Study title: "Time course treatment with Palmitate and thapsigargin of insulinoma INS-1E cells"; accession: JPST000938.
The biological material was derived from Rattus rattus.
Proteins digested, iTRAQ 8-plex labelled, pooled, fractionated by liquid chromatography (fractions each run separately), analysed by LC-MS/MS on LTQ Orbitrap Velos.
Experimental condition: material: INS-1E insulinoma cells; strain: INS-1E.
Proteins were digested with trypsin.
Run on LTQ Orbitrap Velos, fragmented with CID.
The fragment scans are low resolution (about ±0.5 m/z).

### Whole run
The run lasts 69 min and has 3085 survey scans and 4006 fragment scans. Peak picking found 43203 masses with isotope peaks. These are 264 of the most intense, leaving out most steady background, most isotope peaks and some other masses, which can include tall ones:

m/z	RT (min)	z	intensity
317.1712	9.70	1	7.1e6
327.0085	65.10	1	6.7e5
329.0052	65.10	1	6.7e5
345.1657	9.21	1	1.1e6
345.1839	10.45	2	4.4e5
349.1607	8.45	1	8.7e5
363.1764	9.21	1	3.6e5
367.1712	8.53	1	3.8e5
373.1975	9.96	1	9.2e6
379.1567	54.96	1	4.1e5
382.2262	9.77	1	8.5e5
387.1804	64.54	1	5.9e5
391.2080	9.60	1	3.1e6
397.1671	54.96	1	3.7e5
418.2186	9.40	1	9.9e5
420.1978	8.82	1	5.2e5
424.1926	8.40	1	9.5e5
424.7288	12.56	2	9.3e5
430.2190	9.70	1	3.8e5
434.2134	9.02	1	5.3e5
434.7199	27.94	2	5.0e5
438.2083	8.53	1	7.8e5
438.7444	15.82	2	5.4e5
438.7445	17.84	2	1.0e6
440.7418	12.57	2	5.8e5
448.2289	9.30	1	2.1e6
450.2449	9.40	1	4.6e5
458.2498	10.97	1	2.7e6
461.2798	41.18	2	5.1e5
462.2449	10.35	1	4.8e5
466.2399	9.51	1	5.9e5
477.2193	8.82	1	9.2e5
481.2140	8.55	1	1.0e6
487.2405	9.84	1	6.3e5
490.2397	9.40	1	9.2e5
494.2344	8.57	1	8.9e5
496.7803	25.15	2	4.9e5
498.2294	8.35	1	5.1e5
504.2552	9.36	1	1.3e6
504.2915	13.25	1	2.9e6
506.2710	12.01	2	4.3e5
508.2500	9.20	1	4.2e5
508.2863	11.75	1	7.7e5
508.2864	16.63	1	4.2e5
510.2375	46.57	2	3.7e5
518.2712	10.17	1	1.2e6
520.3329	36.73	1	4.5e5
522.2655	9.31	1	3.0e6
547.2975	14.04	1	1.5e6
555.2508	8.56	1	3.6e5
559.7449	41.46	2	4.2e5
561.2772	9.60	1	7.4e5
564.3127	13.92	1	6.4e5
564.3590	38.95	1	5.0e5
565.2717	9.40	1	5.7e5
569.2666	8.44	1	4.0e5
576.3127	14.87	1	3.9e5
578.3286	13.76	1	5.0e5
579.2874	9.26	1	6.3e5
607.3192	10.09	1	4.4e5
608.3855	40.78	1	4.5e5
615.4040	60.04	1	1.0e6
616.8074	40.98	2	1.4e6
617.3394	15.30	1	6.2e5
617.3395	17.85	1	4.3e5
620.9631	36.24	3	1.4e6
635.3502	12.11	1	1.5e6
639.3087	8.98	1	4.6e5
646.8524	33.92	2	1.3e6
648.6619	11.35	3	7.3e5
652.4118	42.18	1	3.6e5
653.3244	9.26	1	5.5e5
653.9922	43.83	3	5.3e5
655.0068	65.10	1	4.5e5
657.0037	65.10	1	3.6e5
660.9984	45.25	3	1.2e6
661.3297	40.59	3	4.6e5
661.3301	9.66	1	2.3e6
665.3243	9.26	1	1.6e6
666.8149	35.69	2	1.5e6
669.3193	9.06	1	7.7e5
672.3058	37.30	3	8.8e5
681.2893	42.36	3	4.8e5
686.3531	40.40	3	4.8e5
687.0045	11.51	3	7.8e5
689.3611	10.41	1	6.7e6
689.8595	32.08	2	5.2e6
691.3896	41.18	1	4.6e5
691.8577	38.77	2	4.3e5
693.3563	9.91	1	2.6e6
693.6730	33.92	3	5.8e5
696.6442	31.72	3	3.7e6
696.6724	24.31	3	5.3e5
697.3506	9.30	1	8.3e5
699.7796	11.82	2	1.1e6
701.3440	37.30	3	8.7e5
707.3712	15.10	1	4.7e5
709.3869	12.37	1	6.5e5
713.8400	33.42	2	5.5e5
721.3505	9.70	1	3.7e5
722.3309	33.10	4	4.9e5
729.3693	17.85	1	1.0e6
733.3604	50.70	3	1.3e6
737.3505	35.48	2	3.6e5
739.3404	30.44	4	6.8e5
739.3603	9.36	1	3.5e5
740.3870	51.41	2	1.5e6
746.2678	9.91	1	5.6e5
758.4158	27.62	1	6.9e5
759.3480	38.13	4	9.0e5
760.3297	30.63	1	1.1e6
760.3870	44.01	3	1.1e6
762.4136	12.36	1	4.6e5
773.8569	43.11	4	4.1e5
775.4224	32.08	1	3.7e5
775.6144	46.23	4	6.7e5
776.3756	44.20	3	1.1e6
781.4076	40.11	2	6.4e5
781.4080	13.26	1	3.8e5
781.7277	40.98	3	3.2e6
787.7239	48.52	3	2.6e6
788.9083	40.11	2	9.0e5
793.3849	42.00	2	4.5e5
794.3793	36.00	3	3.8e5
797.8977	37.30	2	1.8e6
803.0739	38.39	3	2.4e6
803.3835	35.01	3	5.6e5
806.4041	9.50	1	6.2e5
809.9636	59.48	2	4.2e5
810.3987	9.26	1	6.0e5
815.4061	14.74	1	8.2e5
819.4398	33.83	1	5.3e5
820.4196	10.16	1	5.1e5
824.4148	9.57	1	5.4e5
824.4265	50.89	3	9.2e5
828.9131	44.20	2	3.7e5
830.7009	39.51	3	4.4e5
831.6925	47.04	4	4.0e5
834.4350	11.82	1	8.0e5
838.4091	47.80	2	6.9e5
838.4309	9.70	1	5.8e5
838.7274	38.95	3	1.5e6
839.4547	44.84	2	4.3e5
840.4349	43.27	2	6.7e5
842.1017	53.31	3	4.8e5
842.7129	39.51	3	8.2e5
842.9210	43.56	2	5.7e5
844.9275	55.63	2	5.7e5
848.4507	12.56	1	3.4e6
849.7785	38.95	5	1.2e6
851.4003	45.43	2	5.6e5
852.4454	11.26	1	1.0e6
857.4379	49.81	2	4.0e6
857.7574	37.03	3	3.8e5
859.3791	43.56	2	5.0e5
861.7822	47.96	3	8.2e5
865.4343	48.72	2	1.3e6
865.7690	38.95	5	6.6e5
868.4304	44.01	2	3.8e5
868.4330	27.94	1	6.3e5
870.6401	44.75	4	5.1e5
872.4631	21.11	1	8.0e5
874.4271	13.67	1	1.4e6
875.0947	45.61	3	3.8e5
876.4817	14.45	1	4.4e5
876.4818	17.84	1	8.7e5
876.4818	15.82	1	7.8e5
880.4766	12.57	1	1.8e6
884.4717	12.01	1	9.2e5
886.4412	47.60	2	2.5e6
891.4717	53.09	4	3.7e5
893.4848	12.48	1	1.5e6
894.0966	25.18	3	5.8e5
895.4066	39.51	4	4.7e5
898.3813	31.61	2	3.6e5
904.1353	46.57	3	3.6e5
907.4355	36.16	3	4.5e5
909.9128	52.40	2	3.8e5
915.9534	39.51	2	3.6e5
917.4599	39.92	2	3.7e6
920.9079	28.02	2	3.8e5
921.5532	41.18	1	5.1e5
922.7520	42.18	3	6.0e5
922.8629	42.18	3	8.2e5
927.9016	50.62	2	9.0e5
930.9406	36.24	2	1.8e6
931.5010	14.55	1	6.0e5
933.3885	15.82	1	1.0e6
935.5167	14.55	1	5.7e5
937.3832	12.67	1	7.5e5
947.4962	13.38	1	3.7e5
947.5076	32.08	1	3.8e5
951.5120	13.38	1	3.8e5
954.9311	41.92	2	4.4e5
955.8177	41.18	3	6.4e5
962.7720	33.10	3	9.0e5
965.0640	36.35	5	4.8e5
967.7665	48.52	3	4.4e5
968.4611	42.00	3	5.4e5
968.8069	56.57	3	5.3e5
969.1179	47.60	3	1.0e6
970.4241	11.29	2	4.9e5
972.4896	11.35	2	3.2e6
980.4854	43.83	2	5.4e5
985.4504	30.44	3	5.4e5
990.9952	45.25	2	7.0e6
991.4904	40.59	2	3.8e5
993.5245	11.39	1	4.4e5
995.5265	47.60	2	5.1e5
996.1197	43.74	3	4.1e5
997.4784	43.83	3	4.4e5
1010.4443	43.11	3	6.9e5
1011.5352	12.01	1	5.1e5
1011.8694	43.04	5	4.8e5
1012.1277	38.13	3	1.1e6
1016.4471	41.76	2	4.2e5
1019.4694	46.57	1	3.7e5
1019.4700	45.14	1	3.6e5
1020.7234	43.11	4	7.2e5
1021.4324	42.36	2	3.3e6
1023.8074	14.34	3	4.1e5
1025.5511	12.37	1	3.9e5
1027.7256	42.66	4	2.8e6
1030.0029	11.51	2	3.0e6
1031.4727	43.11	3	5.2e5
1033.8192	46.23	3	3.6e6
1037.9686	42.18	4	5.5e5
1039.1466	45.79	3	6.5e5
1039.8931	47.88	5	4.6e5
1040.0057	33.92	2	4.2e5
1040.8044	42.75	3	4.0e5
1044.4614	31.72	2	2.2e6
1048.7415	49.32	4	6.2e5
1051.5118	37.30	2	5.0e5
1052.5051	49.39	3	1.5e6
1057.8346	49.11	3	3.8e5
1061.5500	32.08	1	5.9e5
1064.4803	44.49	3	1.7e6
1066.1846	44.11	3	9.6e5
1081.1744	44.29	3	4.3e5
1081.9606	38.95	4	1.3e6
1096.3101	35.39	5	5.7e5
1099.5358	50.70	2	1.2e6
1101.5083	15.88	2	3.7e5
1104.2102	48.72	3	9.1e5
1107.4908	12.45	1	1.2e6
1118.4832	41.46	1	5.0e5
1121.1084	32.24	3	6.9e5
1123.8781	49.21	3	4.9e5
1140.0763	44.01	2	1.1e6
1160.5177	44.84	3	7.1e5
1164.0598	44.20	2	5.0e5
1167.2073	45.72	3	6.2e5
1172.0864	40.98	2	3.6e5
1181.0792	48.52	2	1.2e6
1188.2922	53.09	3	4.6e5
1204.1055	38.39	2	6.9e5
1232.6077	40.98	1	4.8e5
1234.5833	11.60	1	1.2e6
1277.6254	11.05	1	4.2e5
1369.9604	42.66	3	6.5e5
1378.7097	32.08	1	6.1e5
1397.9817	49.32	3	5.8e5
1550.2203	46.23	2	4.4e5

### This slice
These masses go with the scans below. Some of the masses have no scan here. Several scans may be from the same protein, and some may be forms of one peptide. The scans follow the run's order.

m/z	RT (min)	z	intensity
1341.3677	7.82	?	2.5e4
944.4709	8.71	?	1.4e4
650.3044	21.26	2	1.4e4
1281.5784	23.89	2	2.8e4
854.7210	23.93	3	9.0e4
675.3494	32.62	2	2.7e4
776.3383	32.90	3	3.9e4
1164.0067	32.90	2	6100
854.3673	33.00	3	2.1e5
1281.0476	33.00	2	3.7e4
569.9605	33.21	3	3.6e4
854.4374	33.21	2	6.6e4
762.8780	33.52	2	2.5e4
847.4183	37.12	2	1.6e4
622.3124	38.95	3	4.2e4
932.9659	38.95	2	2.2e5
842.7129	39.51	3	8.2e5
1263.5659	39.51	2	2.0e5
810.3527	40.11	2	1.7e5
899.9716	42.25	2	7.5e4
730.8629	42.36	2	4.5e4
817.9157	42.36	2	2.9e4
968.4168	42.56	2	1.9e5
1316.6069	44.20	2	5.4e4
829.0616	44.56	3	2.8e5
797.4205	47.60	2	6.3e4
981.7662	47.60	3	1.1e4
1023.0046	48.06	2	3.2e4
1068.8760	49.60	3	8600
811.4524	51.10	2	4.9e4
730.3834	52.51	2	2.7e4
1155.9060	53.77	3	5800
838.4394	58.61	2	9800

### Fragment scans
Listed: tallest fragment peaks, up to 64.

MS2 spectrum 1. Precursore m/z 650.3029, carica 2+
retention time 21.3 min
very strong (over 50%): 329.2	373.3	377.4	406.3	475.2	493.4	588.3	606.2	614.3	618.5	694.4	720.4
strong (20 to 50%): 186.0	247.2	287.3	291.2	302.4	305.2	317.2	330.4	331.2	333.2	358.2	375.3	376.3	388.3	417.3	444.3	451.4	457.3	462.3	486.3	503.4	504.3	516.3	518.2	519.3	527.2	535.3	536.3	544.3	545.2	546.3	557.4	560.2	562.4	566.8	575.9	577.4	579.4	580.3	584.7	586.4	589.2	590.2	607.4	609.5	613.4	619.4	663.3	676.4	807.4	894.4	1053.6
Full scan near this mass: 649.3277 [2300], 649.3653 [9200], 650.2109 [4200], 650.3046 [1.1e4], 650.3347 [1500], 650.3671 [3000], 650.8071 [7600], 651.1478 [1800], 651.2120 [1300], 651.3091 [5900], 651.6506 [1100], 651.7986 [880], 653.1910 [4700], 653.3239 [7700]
Plausible peptides:
1) (itraq8)-TSSGGPDM(ox)DL - likely, 75%
Protein: Endosome/lysosome-associated apoptosis and autophagy regulator 1 (Elapor1, B2RYC5, Rattus norvegicus), if the peptide is right
Interpreted peaks: 247.2 is y2 | 406.3 is b1 | 493.4 is b2 | 562.4 is b3-H2O | 580.3 is b3 | 606.2 is y5 | 607.4 is y5 M+1 | 663.3 is y6 | 676.4 is b5-H2O | 694.4 is b5 | 720.4 is y7 | 807.4 is y8 | 894.4 is y9 | 1053.6 is b8

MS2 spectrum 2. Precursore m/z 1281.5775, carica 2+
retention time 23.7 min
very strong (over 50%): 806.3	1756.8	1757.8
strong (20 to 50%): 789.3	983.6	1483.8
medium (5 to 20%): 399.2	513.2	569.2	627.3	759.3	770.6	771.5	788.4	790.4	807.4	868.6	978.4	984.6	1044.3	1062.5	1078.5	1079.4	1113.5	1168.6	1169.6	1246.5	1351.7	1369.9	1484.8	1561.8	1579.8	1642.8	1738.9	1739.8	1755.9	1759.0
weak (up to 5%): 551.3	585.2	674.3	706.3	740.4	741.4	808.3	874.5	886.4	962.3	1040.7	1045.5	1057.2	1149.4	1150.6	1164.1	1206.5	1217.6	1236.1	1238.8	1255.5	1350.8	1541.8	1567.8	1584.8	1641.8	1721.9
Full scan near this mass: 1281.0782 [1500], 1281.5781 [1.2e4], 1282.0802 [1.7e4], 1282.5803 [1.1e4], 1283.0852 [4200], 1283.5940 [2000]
Plausible peptides:
1) (itraq8)-AHNLQDGQISDTGDPGEDSTSN - near certain, 99%
Protein: Kinesin-like protein KIF21A (Kif21a, D3ZCG2, Rattus norvegicus)
Interpreted peaks: 513.2 is b2 | 627.3 is b3 | 740.4 is b4 | 788.4 is y8-H2O | 789.3 is y8-NH3 | 790.4 is y8-NH3 M+1 | 806.3 is y8 | 807.4 is y8 M+1 | 868.6 is b5 | 978.4 is y10 | 983.6 is b6 | 984.6 is b6 M+1 | 1040.7 is b7 | 1062.5 is y11-NH3 | 1078.5 is b18^2+ | 1168.6 is b8 | 1169.6 is b8 M+1 | 1350.8 is b10-H2O | 1351.7 is b10-NH3 | 1483.8 is b11 | 1484.8 is b11 M+1 | 1567.8 is b12-NH3 | 1584.8 is b12 | 1641.8 is b13 | 1738.9 is b14-H2O | 1756.8 is b14 | 1757.8 is b14 M+1

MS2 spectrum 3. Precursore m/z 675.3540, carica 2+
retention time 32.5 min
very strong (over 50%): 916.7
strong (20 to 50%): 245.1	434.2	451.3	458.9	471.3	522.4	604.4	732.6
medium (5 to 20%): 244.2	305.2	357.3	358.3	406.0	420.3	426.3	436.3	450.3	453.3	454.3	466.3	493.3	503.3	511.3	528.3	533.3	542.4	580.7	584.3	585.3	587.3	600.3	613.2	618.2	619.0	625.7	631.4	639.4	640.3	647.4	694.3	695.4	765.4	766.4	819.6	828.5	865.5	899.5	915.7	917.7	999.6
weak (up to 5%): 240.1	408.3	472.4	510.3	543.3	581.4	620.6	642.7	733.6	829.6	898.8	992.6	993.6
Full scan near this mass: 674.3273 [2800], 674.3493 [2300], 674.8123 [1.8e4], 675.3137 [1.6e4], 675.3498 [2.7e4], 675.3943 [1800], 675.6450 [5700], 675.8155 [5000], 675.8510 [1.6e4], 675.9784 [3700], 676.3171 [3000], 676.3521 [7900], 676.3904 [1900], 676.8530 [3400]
Plausible peptides:
1) (ac)-M(ox)DEPSPLAK(itraq8) - very likely, 90%
Protein: Acetyl-CoA carboxylase 1 (Acaca, P11497, Rattus norvegicus)
Interpreted peaks: 305.2 is b2 | 434.2 is b3 | 451.3 is y1 | 458.9 is y6^2+ | 522.4 is y2 | 600.3 is b5-H2O | 618.2 is b5 | 732.6 is y4 | 733.6 is y4 M+1 | 819.6 is y5 | 828.5 is b7 | 829.6 is b7 M+1 | 916.7 is y6 | 917.7 is y6 M+1

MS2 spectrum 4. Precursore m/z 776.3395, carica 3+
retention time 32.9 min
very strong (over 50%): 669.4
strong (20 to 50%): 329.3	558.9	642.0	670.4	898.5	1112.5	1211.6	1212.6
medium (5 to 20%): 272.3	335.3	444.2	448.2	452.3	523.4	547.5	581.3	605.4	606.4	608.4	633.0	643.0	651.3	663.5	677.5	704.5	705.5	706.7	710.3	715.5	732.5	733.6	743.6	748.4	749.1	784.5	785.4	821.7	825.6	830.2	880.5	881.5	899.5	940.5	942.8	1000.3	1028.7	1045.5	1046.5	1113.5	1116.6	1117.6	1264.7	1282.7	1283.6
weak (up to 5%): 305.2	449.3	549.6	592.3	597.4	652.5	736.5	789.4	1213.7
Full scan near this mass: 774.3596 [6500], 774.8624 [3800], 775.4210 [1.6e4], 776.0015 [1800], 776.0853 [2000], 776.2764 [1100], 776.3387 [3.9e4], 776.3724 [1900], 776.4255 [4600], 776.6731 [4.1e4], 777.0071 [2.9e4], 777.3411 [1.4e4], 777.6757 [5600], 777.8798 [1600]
Plausible peptides:
1) (itraq8)-FEEDDGDVAM(ox)NDPQDGPR - near certain, 99%
Protein: Nuclear RNA export factor 1 (Nxf1, O88984, Rattus norvegicus)
Interpreted peaks: 272.3 is y2 | 329.3 is y3 | 335.3 is y6^2+ | 444.2 is y4 | 452.3 is b1 | 523.4 is y9^2+ | 558.9 is y10^2+ | 581.3 is b2 | 606.4 is b8^2+ | 608.4 is y11^2+ | 633.0 is b9-H2O^2+ | 642.0 is b9^2+ | 651.3 is y6-H2O | 669.4 is y6 | 670.4 is y6 M+1 | 715.5 is b10^2+ | 784.5 is y7 | 785.4 is y7 M+1 | 825.6 is b4 | 830.2 is b12^2+ | 880.5 is y8-H2O | 881.5 is y8-NH3 | 898.5 is y8 | 899.5 is y8 M+1 | 940.5 is b5 | 1028.7 is b16^2+ | 1045.5 is y9 | 1046.5 is y9 M+1 | 1112.5 is b7 | 1113.5 is b7 M+1 | 1116.6 is y10 | 1117.6 is y10 M+1 | 1211.6 is b8 | 1212.6 is b8 M+1 | 1264.7 is b9-H2O | 1282.7 is b9 | 1283.6 is b9 M+1

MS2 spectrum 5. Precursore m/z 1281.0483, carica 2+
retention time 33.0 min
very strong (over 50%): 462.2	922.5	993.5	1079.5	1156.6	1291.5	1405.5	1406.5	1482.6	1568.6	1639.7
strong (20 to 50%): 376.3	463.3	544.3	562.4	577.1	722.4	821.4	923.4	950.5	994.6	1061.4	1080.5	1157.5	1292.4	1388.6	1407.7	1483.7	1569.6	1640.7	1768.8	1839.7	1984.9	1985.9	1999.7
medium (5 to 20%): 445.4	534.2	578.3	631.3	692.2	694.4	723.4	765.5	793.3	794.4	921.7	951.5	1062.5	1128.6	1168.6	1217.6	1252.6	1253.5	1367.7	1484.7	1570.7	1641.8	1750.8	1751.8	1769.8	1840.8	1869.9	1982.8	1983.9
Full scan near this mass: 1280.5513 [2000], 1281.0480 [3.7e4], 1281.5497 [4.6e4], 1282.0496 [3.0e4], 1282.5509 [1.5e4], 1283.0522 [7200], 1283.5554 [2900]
Plausible peptides:
1) (itraq8)-ASVC(cam)AEAYNPDEEEDDAESR - near certain, 99%
Protein: cAMP-dependent protein kinase type II-beta regulatory subunit (Prkar2b, P12369, Rattus norvegicus)
Interpreted peaks: 376.3 is b1 | 445.4 is b2-H2O | 462.2 is y4 | 534.2 is a3 | 544.3 is b3-H2O | 562.4 is b3 | 577.1 is y5 | 578.3 is y5 M+1 | 692.2 is y6 | 694.4 is a4 | 722.4 is b4 | 723.4 is b4 M+1 | 765.5 is a5 | 821.4 is y7 | 922.5 is b6 | 923.4 is b6 M+1 | 950.5 is y8 | 951.5 is y8 M+1 | 993.5 is b7 | 994.6 is b7 M+1 | 1061.4 is y9-H2O | 1062.5 is y9-H2O M+1 | 1079.5 is y9 | 1080.5 is y9 M+1 | 1128.6 is a8 | 1156.6 is b8 | 1157.5 is b8 M+1 | 1252.6 is b9-H2O | 1291.5 is y11 | 1292.4 is y11 M+1 | 1367.7 is b10 | 1388.6 is y12-NH3 | 1405.5 is y12 | 1406.5 is y12 M+1 | 1482.6 is b11 | 1483.7 is b11 M+1 | 1568.6 is y13 | 1569.6 is y13 M+1 | 1639.7 is y14 | 1640.7 is y14 M+1 | 1750.8 is y15-H2O | 1751.8 is y15-H2O M+1 | 1768.8 is y15 | 1769.8 is y15 M+1 | 1839.7 is y16 | 1840.8 is y16 M+1 | 1869.9 is b14 | 1984.9 is b15 | 1985.9 is b15 M+1 | 1999.7 is y17

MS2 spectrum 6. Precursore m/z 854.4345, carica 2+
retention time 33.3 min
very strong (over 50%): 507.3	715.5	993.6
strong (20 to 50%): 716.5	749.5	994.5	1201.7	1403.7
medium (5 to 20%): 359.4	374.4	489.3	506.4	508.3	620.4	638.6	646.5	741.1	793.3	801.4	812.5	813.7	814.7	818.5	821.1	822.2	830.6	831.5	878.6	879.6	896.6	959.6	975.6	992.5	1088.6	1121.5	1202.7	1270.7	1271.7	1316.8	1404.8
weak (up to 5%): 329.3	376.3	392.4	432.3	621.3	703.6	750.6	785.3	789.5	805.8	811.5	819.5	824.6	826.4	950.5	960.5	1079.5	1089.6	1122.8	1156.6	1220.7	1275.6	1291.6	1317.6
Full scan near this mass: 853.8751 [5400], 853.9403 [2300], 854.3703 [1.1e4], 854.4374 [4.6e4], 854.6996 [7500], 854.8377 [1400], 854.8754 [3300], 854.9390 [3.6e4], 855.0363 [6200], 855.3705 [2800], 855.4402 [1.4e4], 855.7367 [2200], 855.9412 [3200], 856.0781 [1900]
Plausible peptides:
1) (itraq8)-SDIEEN(deam)GAVEIAR - near certain, 98%
Protein: cAMP-dependent protein kinase type II-beta regulatory subunit (Prkar2b, P12369, Rattus norvegicus)
Interpreted peaks: 359.4 is y3 | 392.4 is b1 | 489.3 is b2-H2O | 507.3 is b2 | 508.3 is b2 M+1 | 620.4 is b3 | 715.5 is y7 | 716.5 is y7 M+1 | 749.5 is b4 | 750.6 is b4 M+1 | 812.5 is y8-H2O | 830.6 is y8 | 831.5 is y8 M+1 | 878.6 is b5 | 879.6 is b5 M+1 | 959.6 is y9 | 960.5 is y9 M+1 | 975.6 is b6-H2O | 993.6 is b6 | 994.5 is b6 M+1 | 1088.6 is y10 | 1089.6 is y10 M+1 | 1201.7 is y11 | 1220.7 is b9 | 1316.8 is y12 | 1317.6 is y12 M+1

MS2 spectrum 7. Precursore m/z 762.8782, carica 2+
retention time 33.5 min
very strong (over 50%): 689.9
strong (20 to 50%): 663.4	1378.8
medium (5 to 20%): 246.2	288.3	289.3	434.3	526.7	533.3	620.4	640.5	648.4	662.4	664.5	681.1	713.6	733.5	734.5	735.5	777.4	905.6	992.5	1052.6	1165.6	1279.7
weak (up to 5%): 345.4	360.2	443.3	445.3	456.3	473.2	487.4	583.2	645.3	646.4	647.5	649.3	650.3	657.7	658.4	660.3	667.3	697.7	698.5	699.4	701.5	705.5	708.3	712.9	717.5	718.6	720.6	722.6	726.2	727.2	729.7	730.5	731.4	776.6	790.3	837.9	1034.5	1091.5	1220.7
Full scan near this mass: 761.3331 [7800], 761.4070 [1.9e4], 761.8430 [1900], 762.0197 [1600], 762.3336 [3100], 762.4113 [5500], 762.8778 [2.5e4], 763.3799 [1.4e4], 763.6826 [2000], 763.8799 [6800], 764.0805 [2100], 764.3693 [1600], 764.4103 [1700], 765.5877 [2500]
Plausible peptides:
1) (itraq8)-EVDEQM(ox)LNVQ - near certain, 99%
Protein: Tubulin beta-5 chain (Tubb5, P69897, Rattus norvegicus) (or a close relative)
Interpreted peaks: 246.2 is y2 | 360.2 is y3 | 434.3 is b1 | 456.3 is y4-NH3 | 473.2 is y4 | 533.3 is b2 | 648.4 is b3 | 730.5 is y6-H2O | 731.4 is y6-NH3 | 777.4 is b4 | 905.6 is b5 | 992.5 is y8 | 1034.5 is b6-H2O | 1052.6 is b6 | 1091.5 is y9 | 1165.6 is b7 | 1279.7 is b8 | 1378.8 is b9

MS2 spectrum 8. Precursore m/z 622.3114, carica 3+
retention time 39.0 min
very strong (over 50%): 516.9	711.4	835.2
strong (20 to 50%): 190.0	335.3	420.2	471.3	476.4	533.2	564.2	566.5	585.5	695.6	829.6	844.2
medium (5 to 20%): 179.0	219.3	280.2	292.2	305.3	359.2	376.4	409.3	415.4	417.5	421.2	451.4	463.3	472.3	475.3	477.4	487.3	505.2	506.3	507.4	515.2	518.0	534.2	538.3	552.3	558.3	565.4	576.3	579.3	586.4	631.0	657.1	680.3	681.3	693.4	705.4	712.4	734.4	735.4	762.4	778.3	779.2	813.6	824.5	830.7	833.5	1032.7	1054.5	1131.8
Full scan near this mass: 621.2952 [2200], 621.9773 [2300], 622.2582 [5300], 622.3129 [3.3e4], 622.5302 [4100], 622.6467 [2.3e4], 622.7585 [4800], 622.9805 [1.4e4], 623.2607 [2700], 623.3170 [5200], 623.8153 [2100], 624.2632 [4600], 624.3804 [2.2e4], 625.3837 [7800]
Plausible peptides:
1) (itraq8)-AVTEGAQAVEEPSIC(cam) - very likely, 90%
Protein: NADH-ubiquinone oxidoreductase 75 kDa subunit, mitochondrial (Ndufs1, Q66HF1, Rattus norvegicus)
Interpreted peaks: 179.0 is y1 | 292.2 is y2 | 376.4 is b1 | 475.3 is b2 | 476.4 is y4 | 477.4 is y4 M+1 | 516.9 is b8^2+ | 566.5 is b9^2+ | 576.3 is b3 | 631.0 is b10^2+ | 695.6 is b11^2+ | 705.4 is b4 | 734.4 is y6 | 735.4 is y6 M+1 | 762.4 is b5 | 833.5 is b6 or y7 | 835.2 is b14-H2O^2+ | 844.2 is b14^2+ | 1032.7 is b8 or y9 | 1131.8 is b9

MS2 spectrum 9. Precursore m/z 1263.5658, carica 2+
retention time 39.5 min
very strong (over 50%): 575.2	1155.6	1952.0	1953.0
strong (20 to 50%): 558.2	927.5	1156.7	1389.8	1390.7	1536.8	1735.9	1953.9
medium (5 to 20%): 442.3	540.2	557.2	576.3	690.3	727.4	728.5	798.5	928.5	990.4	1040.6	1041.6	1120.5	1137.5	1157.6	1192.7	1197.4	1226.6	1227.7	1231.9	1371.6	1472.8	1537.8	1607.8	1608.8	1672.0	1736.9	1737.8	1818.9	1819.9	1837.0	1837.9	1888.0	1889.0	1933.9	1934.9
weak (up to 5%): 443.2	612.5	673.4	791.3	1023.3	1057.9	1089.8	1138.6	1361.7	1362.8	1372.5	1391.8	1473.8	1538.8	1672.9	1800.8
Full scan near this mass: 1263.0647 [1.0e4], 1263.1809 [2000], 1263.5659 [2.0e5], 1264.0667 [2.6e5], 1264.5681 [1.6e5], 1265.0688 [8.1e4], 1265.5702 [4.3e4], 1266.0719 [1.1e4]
Plausible peptides:
1) (itraq8)-GHLDAELDAYM(ox)AQTDPETND - near certain, 99%
Protein: Chromatin target of PRMT1 protein (Chtop, Q498T2, Rattus norvegicus)
Interpreted peaks: 557.2 is y5-H2O | 558.2 is y5-NH3 | 575.2 is y5 | 576.3 is y5 M+1 | 612.5 is b3 | 673.4 is y6-NH3 | 690.3 is y6 | 727.4 is b4 | 728.5 is b4 M+1 | 791.3 is y7 | 798.5 is b5 | 927.5 is b6 | 928.5 is b6 M+1 | 990.4 is y9 | 1040.6 is b7 | 1041.6 is b7 M+1 | 1120.5 is y10-NH3 | 1137.5 is y10 | 1138.6 is y10 M+1 | 1155.6 is b8 | 1156.7 is b8 M+1 | 1226.6 is b9 | 1227.7 is b9 M+1 | 1361.7 is a10 | 1371.6 is y12 | 1372.5 is y12 M+1 | 1389.8 is b10 | 1390.7 is b10 M+1 | 1536.8 is b11 | 1537.8 is b11 M+1 | 1607.8 is b12 | 1608.8 is b12 M+1 | 1735.9 is b13 | 1736.9 is b13 M+1 | 1818.9 is b14-H2O | 1837.0 is b14 | 1837.9 is b14 M+1 | 1933.9 is b15-H2O | 1934.9 is b15-NH3 | 1952.0 is b15 | 1953.0 is b15 M+1

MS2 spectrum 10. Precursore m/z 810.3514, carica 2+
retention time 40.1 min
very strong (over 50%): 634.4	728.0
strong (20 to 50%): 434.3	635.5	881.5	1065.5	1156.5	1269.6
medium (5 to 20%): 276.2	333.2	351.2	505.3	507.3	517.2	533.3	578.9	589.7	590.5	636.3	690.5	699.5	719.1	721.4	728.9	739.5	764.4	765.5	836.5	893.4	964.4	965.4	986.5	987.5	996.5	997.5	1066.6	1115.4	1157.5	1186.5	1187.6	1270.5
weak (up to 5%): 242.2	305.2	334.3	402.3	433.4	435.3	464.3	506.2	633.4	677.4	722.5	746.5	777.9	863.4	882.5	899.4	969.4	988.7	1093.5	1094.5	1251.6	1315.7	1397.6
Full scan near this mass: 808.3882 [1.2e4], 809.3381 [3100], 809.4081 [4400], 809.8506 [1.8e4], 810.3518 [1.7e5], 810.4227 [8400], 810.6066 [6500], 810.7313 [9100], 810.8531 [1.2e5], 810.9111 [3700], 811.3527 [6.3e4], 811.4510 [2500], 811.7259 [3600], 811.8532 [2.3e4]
Plausible peptides:
1) (itraq8)-EAESC(cam)DC(cam)LQGF - near certain, 99%
Protein: Tubulin beta-5 chain (Tubb5, P69897, Rattus norvegicus) (or a close relative)
Interpreted peaks: 333.2 is y3-H2O | 351.2 is y3 | 434.3 is b1 | 435.3 is b1 M+1 | 464.3 is y4 | 505.3 is b2 | 506.2 is b2 M+1 | 634.4 is b3 | 635.5 is b3 M+1 | 721.4 is b4 | 722.5 is b4 M+1 | 739.5 is y6 | 863.4 is b5-H2O | 881.5 is b5 | 899.4 is y7 | 969.4 is y8-NH3 | 986.5 is y8 | 987.5 is y8 M+1 | 996.5 is b6 | 997.5 is b6 M+1 | 1115.4 is y9 | 1156.5 is b7 | 1157.5 is b7 M+1 | 1186.5 is y10 | 1187.6 is y10 M+1 | 1251.6 is b8-H2O | 1269.6 is b8 | 1270.5 is b8 M+1 | 1397.6 is b9

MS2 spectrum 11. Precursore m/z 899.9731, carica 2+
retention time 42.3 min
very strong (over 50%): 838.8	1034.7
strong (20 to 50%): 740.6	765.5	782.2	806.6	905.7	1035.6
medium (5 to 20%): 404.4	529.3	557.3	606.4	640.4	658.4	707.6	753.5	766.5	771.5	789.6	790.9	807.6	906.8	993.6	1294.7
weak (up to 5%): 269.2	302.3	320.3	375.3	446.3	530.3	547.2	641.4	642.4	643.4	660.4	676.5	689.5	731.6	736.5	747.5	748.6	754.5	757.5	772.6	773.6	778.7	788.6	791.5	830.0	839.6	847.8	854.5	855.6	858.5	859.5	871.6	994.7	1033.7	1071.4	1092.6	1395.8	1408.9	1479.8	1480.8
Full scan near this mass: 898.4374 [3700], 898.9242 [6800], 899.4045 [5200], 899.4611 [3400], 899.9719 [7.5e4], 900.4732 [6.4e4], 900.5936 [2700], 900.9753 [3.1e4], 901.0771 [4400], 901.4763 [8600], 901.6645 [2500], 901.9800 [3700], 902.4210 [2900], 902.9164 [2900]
Plausible peptides:
1) (itraq8)-VSDTVVEPYNATLS - near certain, 99%
Protein: Tubulin beta-5 chain (Tubb5, P69897, Rattus norvegicus) (or a close relative)
Interpreted peaks: 302.3 is y3-H2O | 320.3 is y3 | 404.4 is b1 | 606.4 is b3 | 689.5 is b4-H2O | 707.6 is b4 | 747.5 is y7-H2O | 765.5 is y7 | 766.5 is y7 M+1 | 778.7 is a5 | 788.6 is b5-H2O | 789.6 is b5-NH3 | 806.6 is b5 | 807.6 is b5 M+1 | 905.7 is b6 | 906.8 is b6 M+1 | 993.6 is y9 | 994.7 is y9 M+1 | 1034.7 is b7 | 1035.6 is b7 M+1 | 1092.6 is y10 | 1294.7 is b9 | 1395.8 is y13 | 1408.9 is b10 | 1479.8 is b11 | 1480.8 is b11 M+1

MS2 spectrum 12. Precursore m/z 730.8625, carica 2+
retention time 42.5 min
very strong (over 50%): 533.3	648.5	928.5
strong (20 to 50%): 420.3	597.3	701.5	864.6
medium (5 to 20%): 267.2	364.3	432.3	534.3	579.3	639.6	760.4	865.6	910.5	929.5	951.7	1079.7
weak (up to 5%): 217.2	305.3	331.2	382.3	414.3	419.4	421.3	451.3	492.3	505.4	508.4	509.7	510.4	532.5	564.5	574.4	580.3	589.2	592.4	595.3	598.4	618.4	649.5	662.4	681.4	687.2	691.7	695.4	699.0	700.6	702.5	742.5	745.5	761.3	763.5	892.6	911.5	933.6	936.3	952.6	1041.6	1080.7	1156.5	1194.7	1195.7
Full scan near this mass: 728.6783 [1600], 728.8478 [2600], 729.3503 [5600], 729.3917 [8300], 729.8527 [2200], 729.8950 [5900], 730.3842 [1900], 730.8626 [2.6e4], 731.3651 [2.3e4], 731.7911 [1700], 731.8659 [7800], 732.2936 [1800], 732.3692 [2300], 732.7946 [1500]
Plausible peptides:
1) (itraq8)-DIPAYSQDTF - near certain, 99%
Protein: Dolichyl-diphosphooligosaccharide--protein glycosyltransferase subunit 1 (Rpn1, P07153, Rattus norvegicus)
Interpreted peaks: 267.2 is y2 | 364.3 is y3-H2O | 382.3 is y3 | 420.3 is b1 | 421.3 is b1 M+1 | 492.3 is y4-H2O | 505.4 is a2 | 510.4 is y4 | 533.3 is b2 | 534.3 is b2 M+1 | 579.3 is y5-H2O | 597.3 is y5 | 598.4 is y5 M+1 | 701.5 is b4 | 702.5 is b4 M+1 | 742.5 is y6-H2O | 760.4 is y6 | 761.3 is y6 M+1 | 864.6 is b5 | 865.6 is b5 M+1 | 910.5 is y8-H2O | 928.5 is y8 | 929.5 is y8 M+1 | 933.6 is b6-H2O | 951.7 is b6 | 952.6 is b6 M+1 | 1041.6 is y9 | 1079.7 is b7 | 1080.7 is b7 M+1 | 1194.7 is b8 | 1195.7 is b8 M+1

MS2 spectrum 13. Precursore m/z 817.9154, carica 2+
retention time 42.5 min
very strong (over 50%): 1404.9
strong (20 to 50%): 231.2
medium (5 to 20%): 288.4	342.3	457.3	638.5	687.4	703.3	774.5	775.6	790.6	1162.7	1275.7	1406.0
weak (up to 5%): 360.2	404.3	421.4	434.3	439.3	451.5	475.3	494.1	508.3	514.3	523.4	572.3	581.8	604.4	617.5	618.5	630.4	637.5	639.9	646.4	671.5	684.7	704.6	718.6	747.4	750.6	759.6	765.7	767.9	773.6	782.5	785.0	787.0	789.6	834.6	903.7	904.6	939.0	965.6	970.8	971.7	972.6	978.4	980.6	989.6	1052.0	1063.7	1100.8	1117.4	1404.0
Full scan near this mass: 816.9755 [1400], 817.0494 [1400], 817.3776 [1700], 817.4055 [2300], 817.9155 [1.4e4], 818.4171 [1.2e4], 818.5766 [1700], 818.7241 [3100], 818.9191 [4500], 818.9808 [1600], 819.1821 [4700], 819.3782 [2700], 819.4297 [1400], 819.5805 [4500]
Plausible peptides:
1) (itraq8)-EIVEQC(cam)VLEPD - near certain, 99%
Protein: Cytosolic iron-sulfur assembly component 2A (Ciao2a, A6J5H6, Rattus norvegicus)
Interpreted peaks: 231.2 is y2 | 342.3 is y3-H2O | 360.2 is y3 | 434.3 is b1 | 572.3 is y5 | 646.4 is b3 | 747.4 is a4 | 903.7 is b5 | 989.6 is y8 | 1063.7 is b6 | 1162.7 is b7 | 1275.7 is b8 | 1404.9 is b9 | 1406.0 is b9 M+1

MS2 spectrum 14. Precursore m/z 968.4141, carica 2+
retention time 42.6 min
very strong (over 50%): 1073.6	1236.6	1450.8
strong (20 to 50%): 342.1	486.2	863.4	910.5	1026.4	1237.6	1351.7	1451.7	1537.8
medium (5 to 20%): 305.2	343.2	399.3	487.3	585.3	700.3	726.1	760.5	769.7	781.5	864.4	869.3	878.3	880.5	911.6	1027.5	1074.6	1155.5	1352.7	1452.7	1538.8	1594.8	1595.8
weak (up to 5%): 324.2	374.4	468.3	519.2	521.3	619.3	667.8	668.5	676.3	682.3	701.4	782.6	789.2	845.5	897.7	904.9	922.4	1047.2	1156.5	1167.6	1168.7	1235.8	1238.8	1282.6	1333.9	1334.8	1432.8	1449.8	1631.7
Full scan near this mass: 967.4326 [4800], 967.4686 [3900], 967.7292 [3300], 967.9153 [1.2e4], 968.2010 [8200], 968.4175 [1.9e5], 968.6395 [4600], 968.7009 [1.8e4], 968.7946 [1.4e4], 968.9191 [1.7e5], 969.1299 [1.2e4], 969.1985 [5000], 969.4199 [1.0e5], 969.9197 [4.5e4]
Plausible peptides:
1) (itraq8)-SEM(ox)IEYYDVSGC(cam)Y - near certain, 99%
Protein: Bifunctional glutamate/proline--tRNA ligase (Eprs1, A0A8I6GJ92, Rattus norvegicus)
Interpreted peaks: 324.2 is y2-H2O | 342.1 is y2 | 399.3 is y3 | 468.3 is y4-H2O | 486.2 is y4 | 487.3 is y4 M+1 | 521.3 is b2 | 585.3 is y5 | 682.3 is y6-H2O | 700.3 is y6 | 701.4 is y6 M+1 | 781.5 is b4 | 782.6 is b4 M+1 | 845.5 is y7-H2O | 863.4 is y7 | 864.4 is y7 M+1 | 910.5 is b5 | 911.6 is b5 M+1 | 1026.4 is y8 | 1027.5 is y8 M+1 | 1073.6 is b6 | 1074.6 is b6 M+1 | 1155.5 is y9 | 1156.5 is y9 M+1 | 1236.6 is b7 | 1237.6 is b7 M+1 | 1351.7 is b8 | 1352.7 is b8 M+1 | 1432.8 is b9-H2O | 1450.8 is b9 | 1451.7 is b9 M+1 | 1537.8 is b10 | 1538.8 is b10 M+1 | 1594.8 is b11 | 1595.8 is b11 M+1

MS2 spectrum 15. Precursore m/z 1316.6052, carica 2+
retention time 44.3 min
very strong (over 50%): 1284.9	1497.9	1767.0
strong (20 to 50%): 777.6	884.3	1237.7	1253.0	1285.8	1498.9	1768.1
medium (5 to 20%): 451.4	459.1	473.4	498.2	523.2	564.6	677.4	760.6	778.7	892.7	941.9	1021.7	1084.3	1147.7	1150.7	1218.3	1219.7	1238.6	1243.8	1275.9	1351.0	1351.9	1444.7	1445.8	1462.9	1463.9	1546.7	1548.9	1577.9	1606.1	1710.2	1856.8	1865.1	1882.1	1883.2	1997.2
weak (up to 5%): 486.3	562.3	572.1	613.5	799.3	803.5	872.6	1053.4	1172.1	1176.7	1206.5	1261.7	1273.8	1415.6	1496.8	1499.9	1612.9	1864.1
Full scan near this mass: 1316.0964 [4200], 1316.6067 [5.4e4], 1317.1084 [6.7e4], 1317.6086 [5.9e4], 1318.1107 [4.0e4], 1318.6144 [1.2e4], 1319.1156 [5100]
Plausible peptides:
1) (ac)-M(ox)M(ox)EGLDDGPDFLSEEDRGLK(itraq8) - near certain, 99%
Protein: Sorting nexin (Snx6, A0A8I5ZS69, Rattus norvegicus)
Interpreted peaks: 451.4 is y1 | 523.2 is b4 | 564.6 is y2 | 760.6 is y4-NH3 | 777.6 is y4 | 778.7 is y4 M+1 | 884.3 is y13^2+ | 892.7 is y5 | 941.9 is y14^2+ | 1021.7 is y6 | 1084.3 is y17^2+ | 1150.7 is y7 | 1219.7 is y8-H2O | 1237.7 is y8 | 1238.6 is y8 M+1 | 1351.0 is y9 | 1497.9 is y10 | 1498.9 is y10 M+1 | 1612.9 is y11 | 1710.2 is y12 | 1767.0 is y13 | 1768.1 is y13 M+1 | 1864.1 is y14-H2O | 1882.1 is y14 | 1883.2 is y14 M+1 | 1997.2 is y15

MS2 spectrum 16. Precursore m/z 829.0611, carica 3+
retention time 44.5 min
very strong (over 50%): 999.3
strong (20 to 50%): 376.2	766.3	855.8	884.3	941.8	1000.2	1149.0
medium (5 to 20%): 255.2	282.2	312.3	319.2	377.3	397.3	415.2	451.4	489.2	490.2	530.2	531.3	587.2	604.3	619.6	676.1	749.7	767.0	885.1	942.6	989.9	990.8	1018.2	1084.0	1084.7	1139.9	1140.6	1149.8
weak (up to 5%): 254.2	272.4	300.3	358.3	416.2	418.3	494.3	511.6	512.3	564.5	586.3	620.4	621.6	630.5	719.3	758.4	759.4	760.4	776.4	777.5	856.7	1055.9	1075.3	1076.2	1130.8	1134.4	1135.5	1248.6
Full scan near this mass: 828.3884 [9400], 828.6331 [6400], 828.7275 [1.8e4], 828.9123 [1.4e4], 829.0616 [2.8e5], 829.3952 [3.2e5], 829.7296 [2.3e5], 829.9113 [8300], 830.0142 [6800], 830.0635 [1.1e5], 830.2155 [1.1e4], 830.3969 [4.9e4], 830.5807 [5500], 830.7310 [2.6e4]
Compared with scan 15, this peptide measures about 147.03 Da lighter. Recurring here: scan 15's y1, y2, y13^2+, y14^2+ and y17^2+. Moved by the same mass: scan 15's b4 to 376.2 (b3 here).
Plausible peptides:
1) (ac)-M(ox)EGLDDGPDFLSEEDRGLK(itraq8) - near certain, 99%
Protein: Sorting nexin (Snx6, A0A8I5ZS69, Rattus norvegicus)
Interpreted peaks: 319.2 is b2 | 376.2 is b3 | 377.3 is b3 M+1 | 451.4 is y1 | 489.2 is b4 | 490.2 is b4 M+1 | 564.5 is y2 | 586.3 is b5-H2O | 604.3 is b5 | 619.6 is y8^2+ | 621.6 is y3 | 676.1 is y9^2+ | 719.3 is b6 | 749.7 is y10^2+ | 758.4 is b7-H2O | 766.3 is y18^3+ | 776.4 is b7 | 855.8 is y12^2+ | 884.3 is y13^2+ | 941.8 is y14^2+ | 999.3 is y15^2+ | 1018.2 is b18^2+ | 1055.9 is y16^2+ | 1084.0 is y17^2+ | 1135.5 is b10 | 1139.9 is y18-H2O^2+ | 1149.0 is y18^2+ | 1248.6 is b11

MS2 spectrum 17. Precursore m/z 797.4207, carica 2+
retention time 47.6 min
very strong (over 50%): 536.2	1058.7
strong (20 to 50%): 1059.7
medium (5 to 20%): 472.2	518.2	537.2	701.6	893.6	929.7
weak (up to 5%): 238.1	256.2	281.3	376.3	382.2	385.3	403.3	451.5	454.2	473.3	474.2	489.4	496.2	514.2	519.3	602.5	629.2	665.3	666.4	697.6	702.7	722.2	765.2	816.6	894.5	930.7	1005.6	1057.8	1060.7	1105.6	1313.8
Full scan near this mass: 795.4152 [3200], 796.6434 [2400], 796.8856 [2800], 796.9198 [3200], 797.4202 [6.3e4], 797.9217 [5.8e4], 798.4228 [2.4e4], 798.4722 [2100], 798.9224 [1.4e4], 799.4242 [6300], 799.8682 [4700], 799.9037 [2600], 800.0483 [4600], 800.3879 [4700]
Plausible peptides:
1) (itraq8)-AILVDLEPGTM(ox)D - very likely, 95%
Protein: Tubulin beta-5 chain (Tubb5, P69897, Rattus norvegicus) (or a close relative)
Interpreted peaks: 281.3 is y2 | 376.3 is b1 | 382.2 is y3 | 489.4 is b2 | 518.2 is y5-H2O | 519.3 is y5-H2O M+1 | 536.2 is y5 | 537.2 is y5 M+1 | 602.5 is b3 | 665.3 is y6 | 666.4 is y6 M+1 | 701.6 is b4 | 702.7 is b4 M+1 | 816.6 is b5 | 893.6 is y8 | 894.5 is y8 M+1 | 929.7 is b6 | 930.7 is b6 M+1 | 1058.7 is b7 | 1059.7 is b7 M+1 | 1313.8 is b10

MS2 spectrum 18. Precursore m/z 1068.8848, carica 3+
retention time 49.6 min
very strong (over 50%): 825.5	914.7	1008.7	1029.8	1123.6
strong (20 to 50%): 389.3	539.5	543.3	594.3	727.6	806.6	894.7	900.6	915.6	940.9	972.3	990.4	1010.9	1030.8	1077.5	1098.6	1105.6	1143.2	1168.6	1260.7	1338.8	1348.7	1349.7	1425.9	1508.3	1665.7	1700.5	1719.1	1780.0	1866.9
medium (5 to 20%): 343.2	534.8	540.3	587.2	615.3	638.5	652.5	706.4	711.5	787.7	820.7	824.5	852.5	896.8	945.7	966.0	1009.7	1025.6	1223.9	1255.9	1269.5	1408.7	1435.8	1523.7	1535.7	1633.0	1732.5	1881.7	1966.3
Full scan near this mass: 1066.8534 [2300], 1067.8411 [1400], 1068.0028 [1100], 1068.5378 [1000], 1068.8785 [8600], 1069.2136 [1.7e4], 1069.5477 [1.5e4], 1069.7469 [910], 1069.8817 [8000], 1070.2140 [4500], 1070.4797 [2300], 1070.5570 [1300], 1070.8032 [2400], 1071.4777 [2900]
Plausible peptides:
1) (itraq8)-DM(ox)GSIALDPGASTDGASPVLDPSDLILTR - very likely, 90%
Protein: GPN-loop GTPase (Gpn1, A0A8I6ATM7, Rattus norvegicus)
Interpreted peaks: 389.3 is y3 | 615.3 is y5 | 711.5 is b4 | 806.6 is b5-H2O | 824.5 is b5 | 914.7 is y8 | 1008.7 is b7 | 1009.7 is b7 M+1 | 1029.8 is y9 | 1030.8 is y9 M+1 | 1105.6 is b8-H2O | 1123.6 is b8 | 1338.8 is y12 | 1348.7 is b11 | 1349.7 is b11 M+1 | 1408.7 is b26^2+ or y13-NH3 | 1425.9 is y13 | 1435.8 is b12 | 1780.0 is b16 | 1866.9 is b17

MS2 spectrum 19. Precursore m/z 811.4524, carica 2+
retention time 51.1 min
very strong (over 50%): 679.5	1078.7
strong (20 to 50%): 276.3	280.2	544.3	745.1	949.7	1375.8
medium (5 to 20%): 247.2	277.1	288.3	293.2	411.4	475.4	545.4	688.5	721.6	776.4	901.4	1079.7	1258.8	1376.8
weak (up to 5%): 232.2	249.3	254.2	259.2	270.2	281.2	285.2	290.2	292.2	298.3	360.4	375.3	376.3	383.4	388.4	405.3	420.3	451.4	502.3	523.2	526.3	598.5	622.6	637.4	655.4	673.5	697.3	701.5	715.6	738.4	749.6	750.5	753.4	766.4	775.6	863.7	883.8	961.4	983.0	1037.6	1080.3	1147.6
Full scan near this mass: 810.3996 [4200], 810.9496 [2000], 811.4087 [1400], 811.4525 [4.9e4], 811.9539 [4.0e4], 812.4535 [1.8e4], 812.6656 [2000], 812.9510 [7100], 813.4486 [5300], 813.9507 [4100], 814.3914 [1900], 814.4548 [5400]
Plausible peptides:
1) (itraq8)-AVFVDLEPTVID - near certain, 99%
Protein: Tubulin alpha-1A chain (Tuba1a, P68370, Rattus norvegicus) (or a close relative)
Interpreted peaks: 247.2 is y2 | 376.3 is b1 | 475.4 is b2 | 526.3 is y5-H2O | 544.3 is y5 | 545.4 is y5 M+1 | 622.6 is b3 | 655.4 is y6-H2O | 673.5 is y6 | 721.6 is b4 | 901.4 is y8 | 949.7 is b6 | 1078.7 is b7 | 1079.7 is b7 M+1 | 1258.8 is b9-H2O | 1375.8 is b10 | 1376.8 is b10 M+1

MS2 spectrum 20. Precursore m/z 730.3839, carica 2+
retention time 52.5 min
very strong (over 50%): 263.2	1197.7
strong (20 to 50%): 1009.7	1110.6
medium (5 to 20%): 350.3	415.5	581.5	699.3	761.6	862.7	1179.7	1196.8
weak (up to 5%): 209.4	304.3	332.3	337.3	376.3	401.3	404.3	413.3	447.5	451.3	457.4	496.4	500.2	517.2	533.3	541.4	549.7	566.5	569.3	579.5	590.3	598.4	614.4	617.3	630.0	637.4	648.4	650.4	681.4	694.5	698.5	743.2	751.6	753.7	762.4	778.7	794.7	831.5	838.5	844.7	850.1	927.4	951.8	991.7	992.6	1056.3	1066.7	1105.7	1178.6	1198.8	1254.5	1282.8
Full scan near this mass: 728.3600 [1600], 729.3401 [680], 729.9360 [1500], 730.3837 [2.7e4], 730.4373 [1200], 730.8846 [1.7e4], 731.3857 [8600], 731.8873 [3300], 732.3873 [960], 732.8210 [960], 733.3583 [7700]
Plausible peptides:
1) (itraq8)-VEDLTFTSPF - near certain, 99%
Protein: Protein arginine N-methyltransferase 1 (Prmt1, Q63009, Rattus norvegicus)
Interpreted peaks: 263.2 is y2 | 332.3 is y3-H2O | 350.3 is y3 | 376.3 is a1 | 451.3 is y4 | 598.4 is y5 | 648.4 is b3 | 681.4 is y6-H2O | 699.3 is y6 | 761.6 is b4 | 862.7 is b5 | 1009.7 is b6 | 1110.6 is b7 | 1179.7 is b8-H2O | 1197.7 is b8 | 1198.8 is b8 M+1

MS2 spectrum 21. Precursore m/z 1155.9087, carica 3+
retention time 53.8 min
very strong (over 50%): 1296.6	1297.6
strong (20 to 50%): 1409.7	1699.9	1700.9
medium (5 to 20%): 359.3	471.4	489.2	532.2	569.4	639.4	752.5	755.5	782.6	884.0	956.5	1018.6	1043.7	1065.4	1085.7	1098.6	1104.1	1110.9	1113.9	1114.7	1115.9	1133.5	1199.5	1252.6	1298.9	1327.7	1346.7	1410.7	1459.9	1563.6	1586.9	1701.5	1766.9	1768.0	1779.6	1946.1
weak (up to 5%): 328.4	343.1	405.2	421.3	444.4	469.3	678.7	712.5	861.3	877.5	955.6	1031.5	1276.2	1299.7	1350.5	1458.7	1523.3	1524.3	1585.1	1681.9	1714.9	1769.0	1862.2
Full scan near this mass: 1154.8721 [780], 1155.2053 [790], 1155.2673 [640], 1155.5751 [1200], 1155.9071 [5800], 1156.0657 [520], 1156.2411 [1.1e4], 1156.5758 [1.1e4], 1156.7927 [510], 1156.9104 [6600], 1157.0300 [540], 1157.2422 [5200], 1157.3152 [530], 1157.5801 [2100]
Plausible peptides:
1) (itraq8)-DVQLEEDPDLQLPFLLPEDGYSC(cam)DVVR - very likely, 90%
Protein: Afadin (Afdn, O35889, Rattus norvegicus)
Interpreted peaks: 471.4 is y4-NH3 | 884.0 is y15^2+ | 955.6 is y8 | 1018.6 is b6 | 1085.7 is b16^2+ | 1133.5 is b7 | 1199.5 is y10 | 1296.6 is y11 | 1297.6 is y11 M+1 | 1327.7 is b9-H2O | 1409.7 is y12 | 1410.7 is y12 M+1 | 1458.7 is b10 | 1586.9 is b11 | 1681.9 is b12-H2O | 1699.9 is b12 | 1766.9 is y15 | 1768.0 is y15 M+1

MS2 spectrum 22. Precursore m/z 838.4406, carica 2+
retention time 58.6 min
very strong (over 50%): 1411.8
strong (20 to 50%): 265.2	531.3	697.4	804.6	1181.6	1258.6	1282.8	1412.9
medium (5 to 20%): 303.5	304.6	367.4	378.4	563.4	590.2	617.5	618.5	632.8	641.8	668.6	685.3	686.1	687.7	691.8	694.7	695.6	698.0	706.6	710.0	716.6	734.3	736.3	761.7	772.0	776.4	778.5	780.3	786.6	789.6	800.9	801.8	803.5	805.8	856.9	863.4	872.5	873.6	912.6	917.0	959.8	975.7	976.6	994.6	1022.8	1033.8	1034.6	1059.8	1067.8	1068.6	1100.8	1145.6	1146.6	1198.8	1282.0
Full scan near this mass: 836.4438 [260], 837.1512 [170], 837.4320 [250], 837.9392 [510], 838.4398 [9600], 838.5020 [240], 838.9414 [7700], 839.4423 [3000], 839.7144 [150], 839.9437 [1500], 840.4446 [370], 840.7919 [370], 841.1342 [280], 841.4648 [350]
Plausible peptides:
1) (itraq8)-LISSVDDFTEFV - near certain, 99%
Protein: Tuberin (Tsc2, P49816, Rattus norvegicus)
Interpreted peaks: 265.2 is y2 | 618.5 is b3 | 786.6 is b5-H2O | 804.6 is b5 | 805.8 is b5 M+1 | 872.5 is y7 | 1034.6 is b7 | 1145.6 is y10 | 1146.6 is y10 M+1 | 1181.6 is b8 | 1258.6 is y11 | 1282.8 is b9 | 1411.8 is b10 | 1412.9 is b10 M+1

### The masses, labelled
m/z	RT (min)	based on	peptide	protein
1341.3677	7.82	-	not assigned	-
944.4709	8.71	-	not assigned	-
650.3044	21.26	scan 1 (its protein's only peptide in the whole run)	(itraq8)-TSSGGPDM(ox)DL (uncertain)	Elapor1, if the peptide is right (rests on one peptide)
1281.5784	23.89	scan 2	(itraq8)-AHNLQDGQISDTGDPGEDSTSN	Kif21a
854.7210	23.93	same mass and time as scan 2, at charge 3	(itraq8)-AHNLQDGQISDTGDPGEDSTSN	Kif21a
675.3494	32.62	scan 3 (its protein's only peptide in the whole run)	(ac)-M(ox)DEPSPLAK(itraq8)	Acaca (rests on one peptide)
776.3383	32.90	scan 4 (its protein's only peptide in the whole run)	(itraq8)-FEEDDGDVAM(ox)NDPQDGPR	Nxf1 (rests on one peptide)
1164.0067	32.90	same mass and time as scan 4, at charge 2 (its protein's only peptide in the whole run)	(itraq8)-FEEDDGDVAM(ox)NDPQDGPR	Nxf1 (rests on one peptide)
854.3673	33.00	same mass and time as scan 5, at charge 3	(itraq8)-ASVC(cam)AEAYNPDEEEDDAESR	Prkar2b
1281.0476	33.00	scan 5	(itraq8)-ASVC(cam)AEAYNPDEEEDDAESR	Prkar2b
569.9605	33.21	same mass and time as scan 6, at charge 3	(itraq8)-SDIEEN(deam)GAVEIAR	Prkar2b
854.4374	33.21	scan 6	(itraq8)-SDIEEN(deam)GAVEIAR	Prkar2b
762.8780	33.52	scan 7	(itraq8)-EVDEQM(ox)LNVQ	Tubb5 (or a close relative)
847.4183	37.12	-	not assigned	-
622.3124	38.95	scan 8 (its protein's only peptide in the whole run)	(itraq8)-AVTEGAQAVEEPSIC(cam)	Ndufs1 (rests on one peptide)
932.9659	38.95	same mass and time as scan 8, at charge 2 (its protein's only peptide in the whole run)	(itraq8)-AVTEGAQAVEEPSIC(cam)	Ndufs1 (rests on one peptide)
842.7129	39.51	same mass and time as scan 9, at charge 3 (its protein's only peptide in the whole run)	(itraq8)-GHLDAELDAYM(ox)AQTDPETND	Chtop (rests on one peptide)
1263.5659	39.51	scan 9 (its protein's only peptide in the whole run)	(itraq8)-GHLDAELDAYM(ox)AQTDPETND	Chtop (rests on one peptide)
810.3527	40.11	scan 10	(itraq8)-EAESC(cam)DC(cam)LQGF	Tubb5 (or a close relative)
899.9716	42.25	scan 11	(itraq8)-VSDTVVEPYNATLS	Tubb5 (or a close relative)
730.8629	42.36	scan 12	(itraq8)-DIPAYSQDTF	Rpn1
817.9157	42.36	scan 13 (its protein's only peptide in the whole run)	(itraq8)-EIVEQC(cam)VLEPD	Ciao2a (rests on one peptide)
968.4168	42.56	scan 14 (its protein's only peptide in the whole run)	(itraq8)-SEM(ox)IEYYDVSGC(cam)Y	Eprs1 (rests on one peptide)
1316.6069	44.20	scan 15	(ac)-M(ox)M(ox)EGLDDGPDFLSEEDRGLK(itraq8)	Snx6
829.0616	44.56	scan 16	(ac)-M(ox)EGLDDGPDFLSEEDRGLK(itraq8)	Snx6
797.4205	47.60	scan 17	(itraq8)-AILVDLEPGTM(ox)D	Tubb5 (or a close relative)
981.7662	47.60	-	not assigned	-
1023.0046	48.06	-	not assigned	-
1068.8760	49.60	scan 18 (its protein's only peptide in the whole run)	(itraq8)-DM(ox)GSIALDPGASTDGASPVLDPSDLILTR	Gpn1 (rests on one peptide)
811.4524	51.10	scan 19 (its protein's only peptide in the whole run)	(itraq8)-AVFVDLEPTVID	Tuba1a (or a close relative) (rests on one peptide)
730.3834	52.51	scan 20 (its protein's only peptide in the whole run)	(itraq8)-VEDLTFTSPF	Prmt1 (rests on one peptide)
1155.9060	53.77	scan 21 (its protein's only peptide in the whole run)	(itraq8)-DVQLEEDPDLQLPFLLPEDGYSC(cam)DVVR	Afdn (rests on one peptide)
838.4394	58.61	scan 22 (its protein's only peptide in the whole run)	(itraq8)-LISSVDDFTEFV	Tsc2 (rests on one peptide)

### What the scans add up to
- Scans 5 and 6: 2 peptides of cAMP-dependent protein kinase type II-beta regulatory subunit (Prkar2b, P12369, Rattus norvegicus). These scans cover residues 111-130 and 329-341 of its 416 residues.
- Scans 7, 10, 11 and 17: 4 peptides of Tubulin beta-5 chain (Tubb5, P69897, Rattus norvegicus). These scans cover residues 63-74, 123-133, 175-188 and 325-334 of its 444 residues. Each could also come from a close relative.
- Scans 15 and 16: 2 peptides of Sorting nexin (Snx6, A0A8I5ZS69, Rattus norvegicus). These scans cover residues 1-20 of its 407 residues.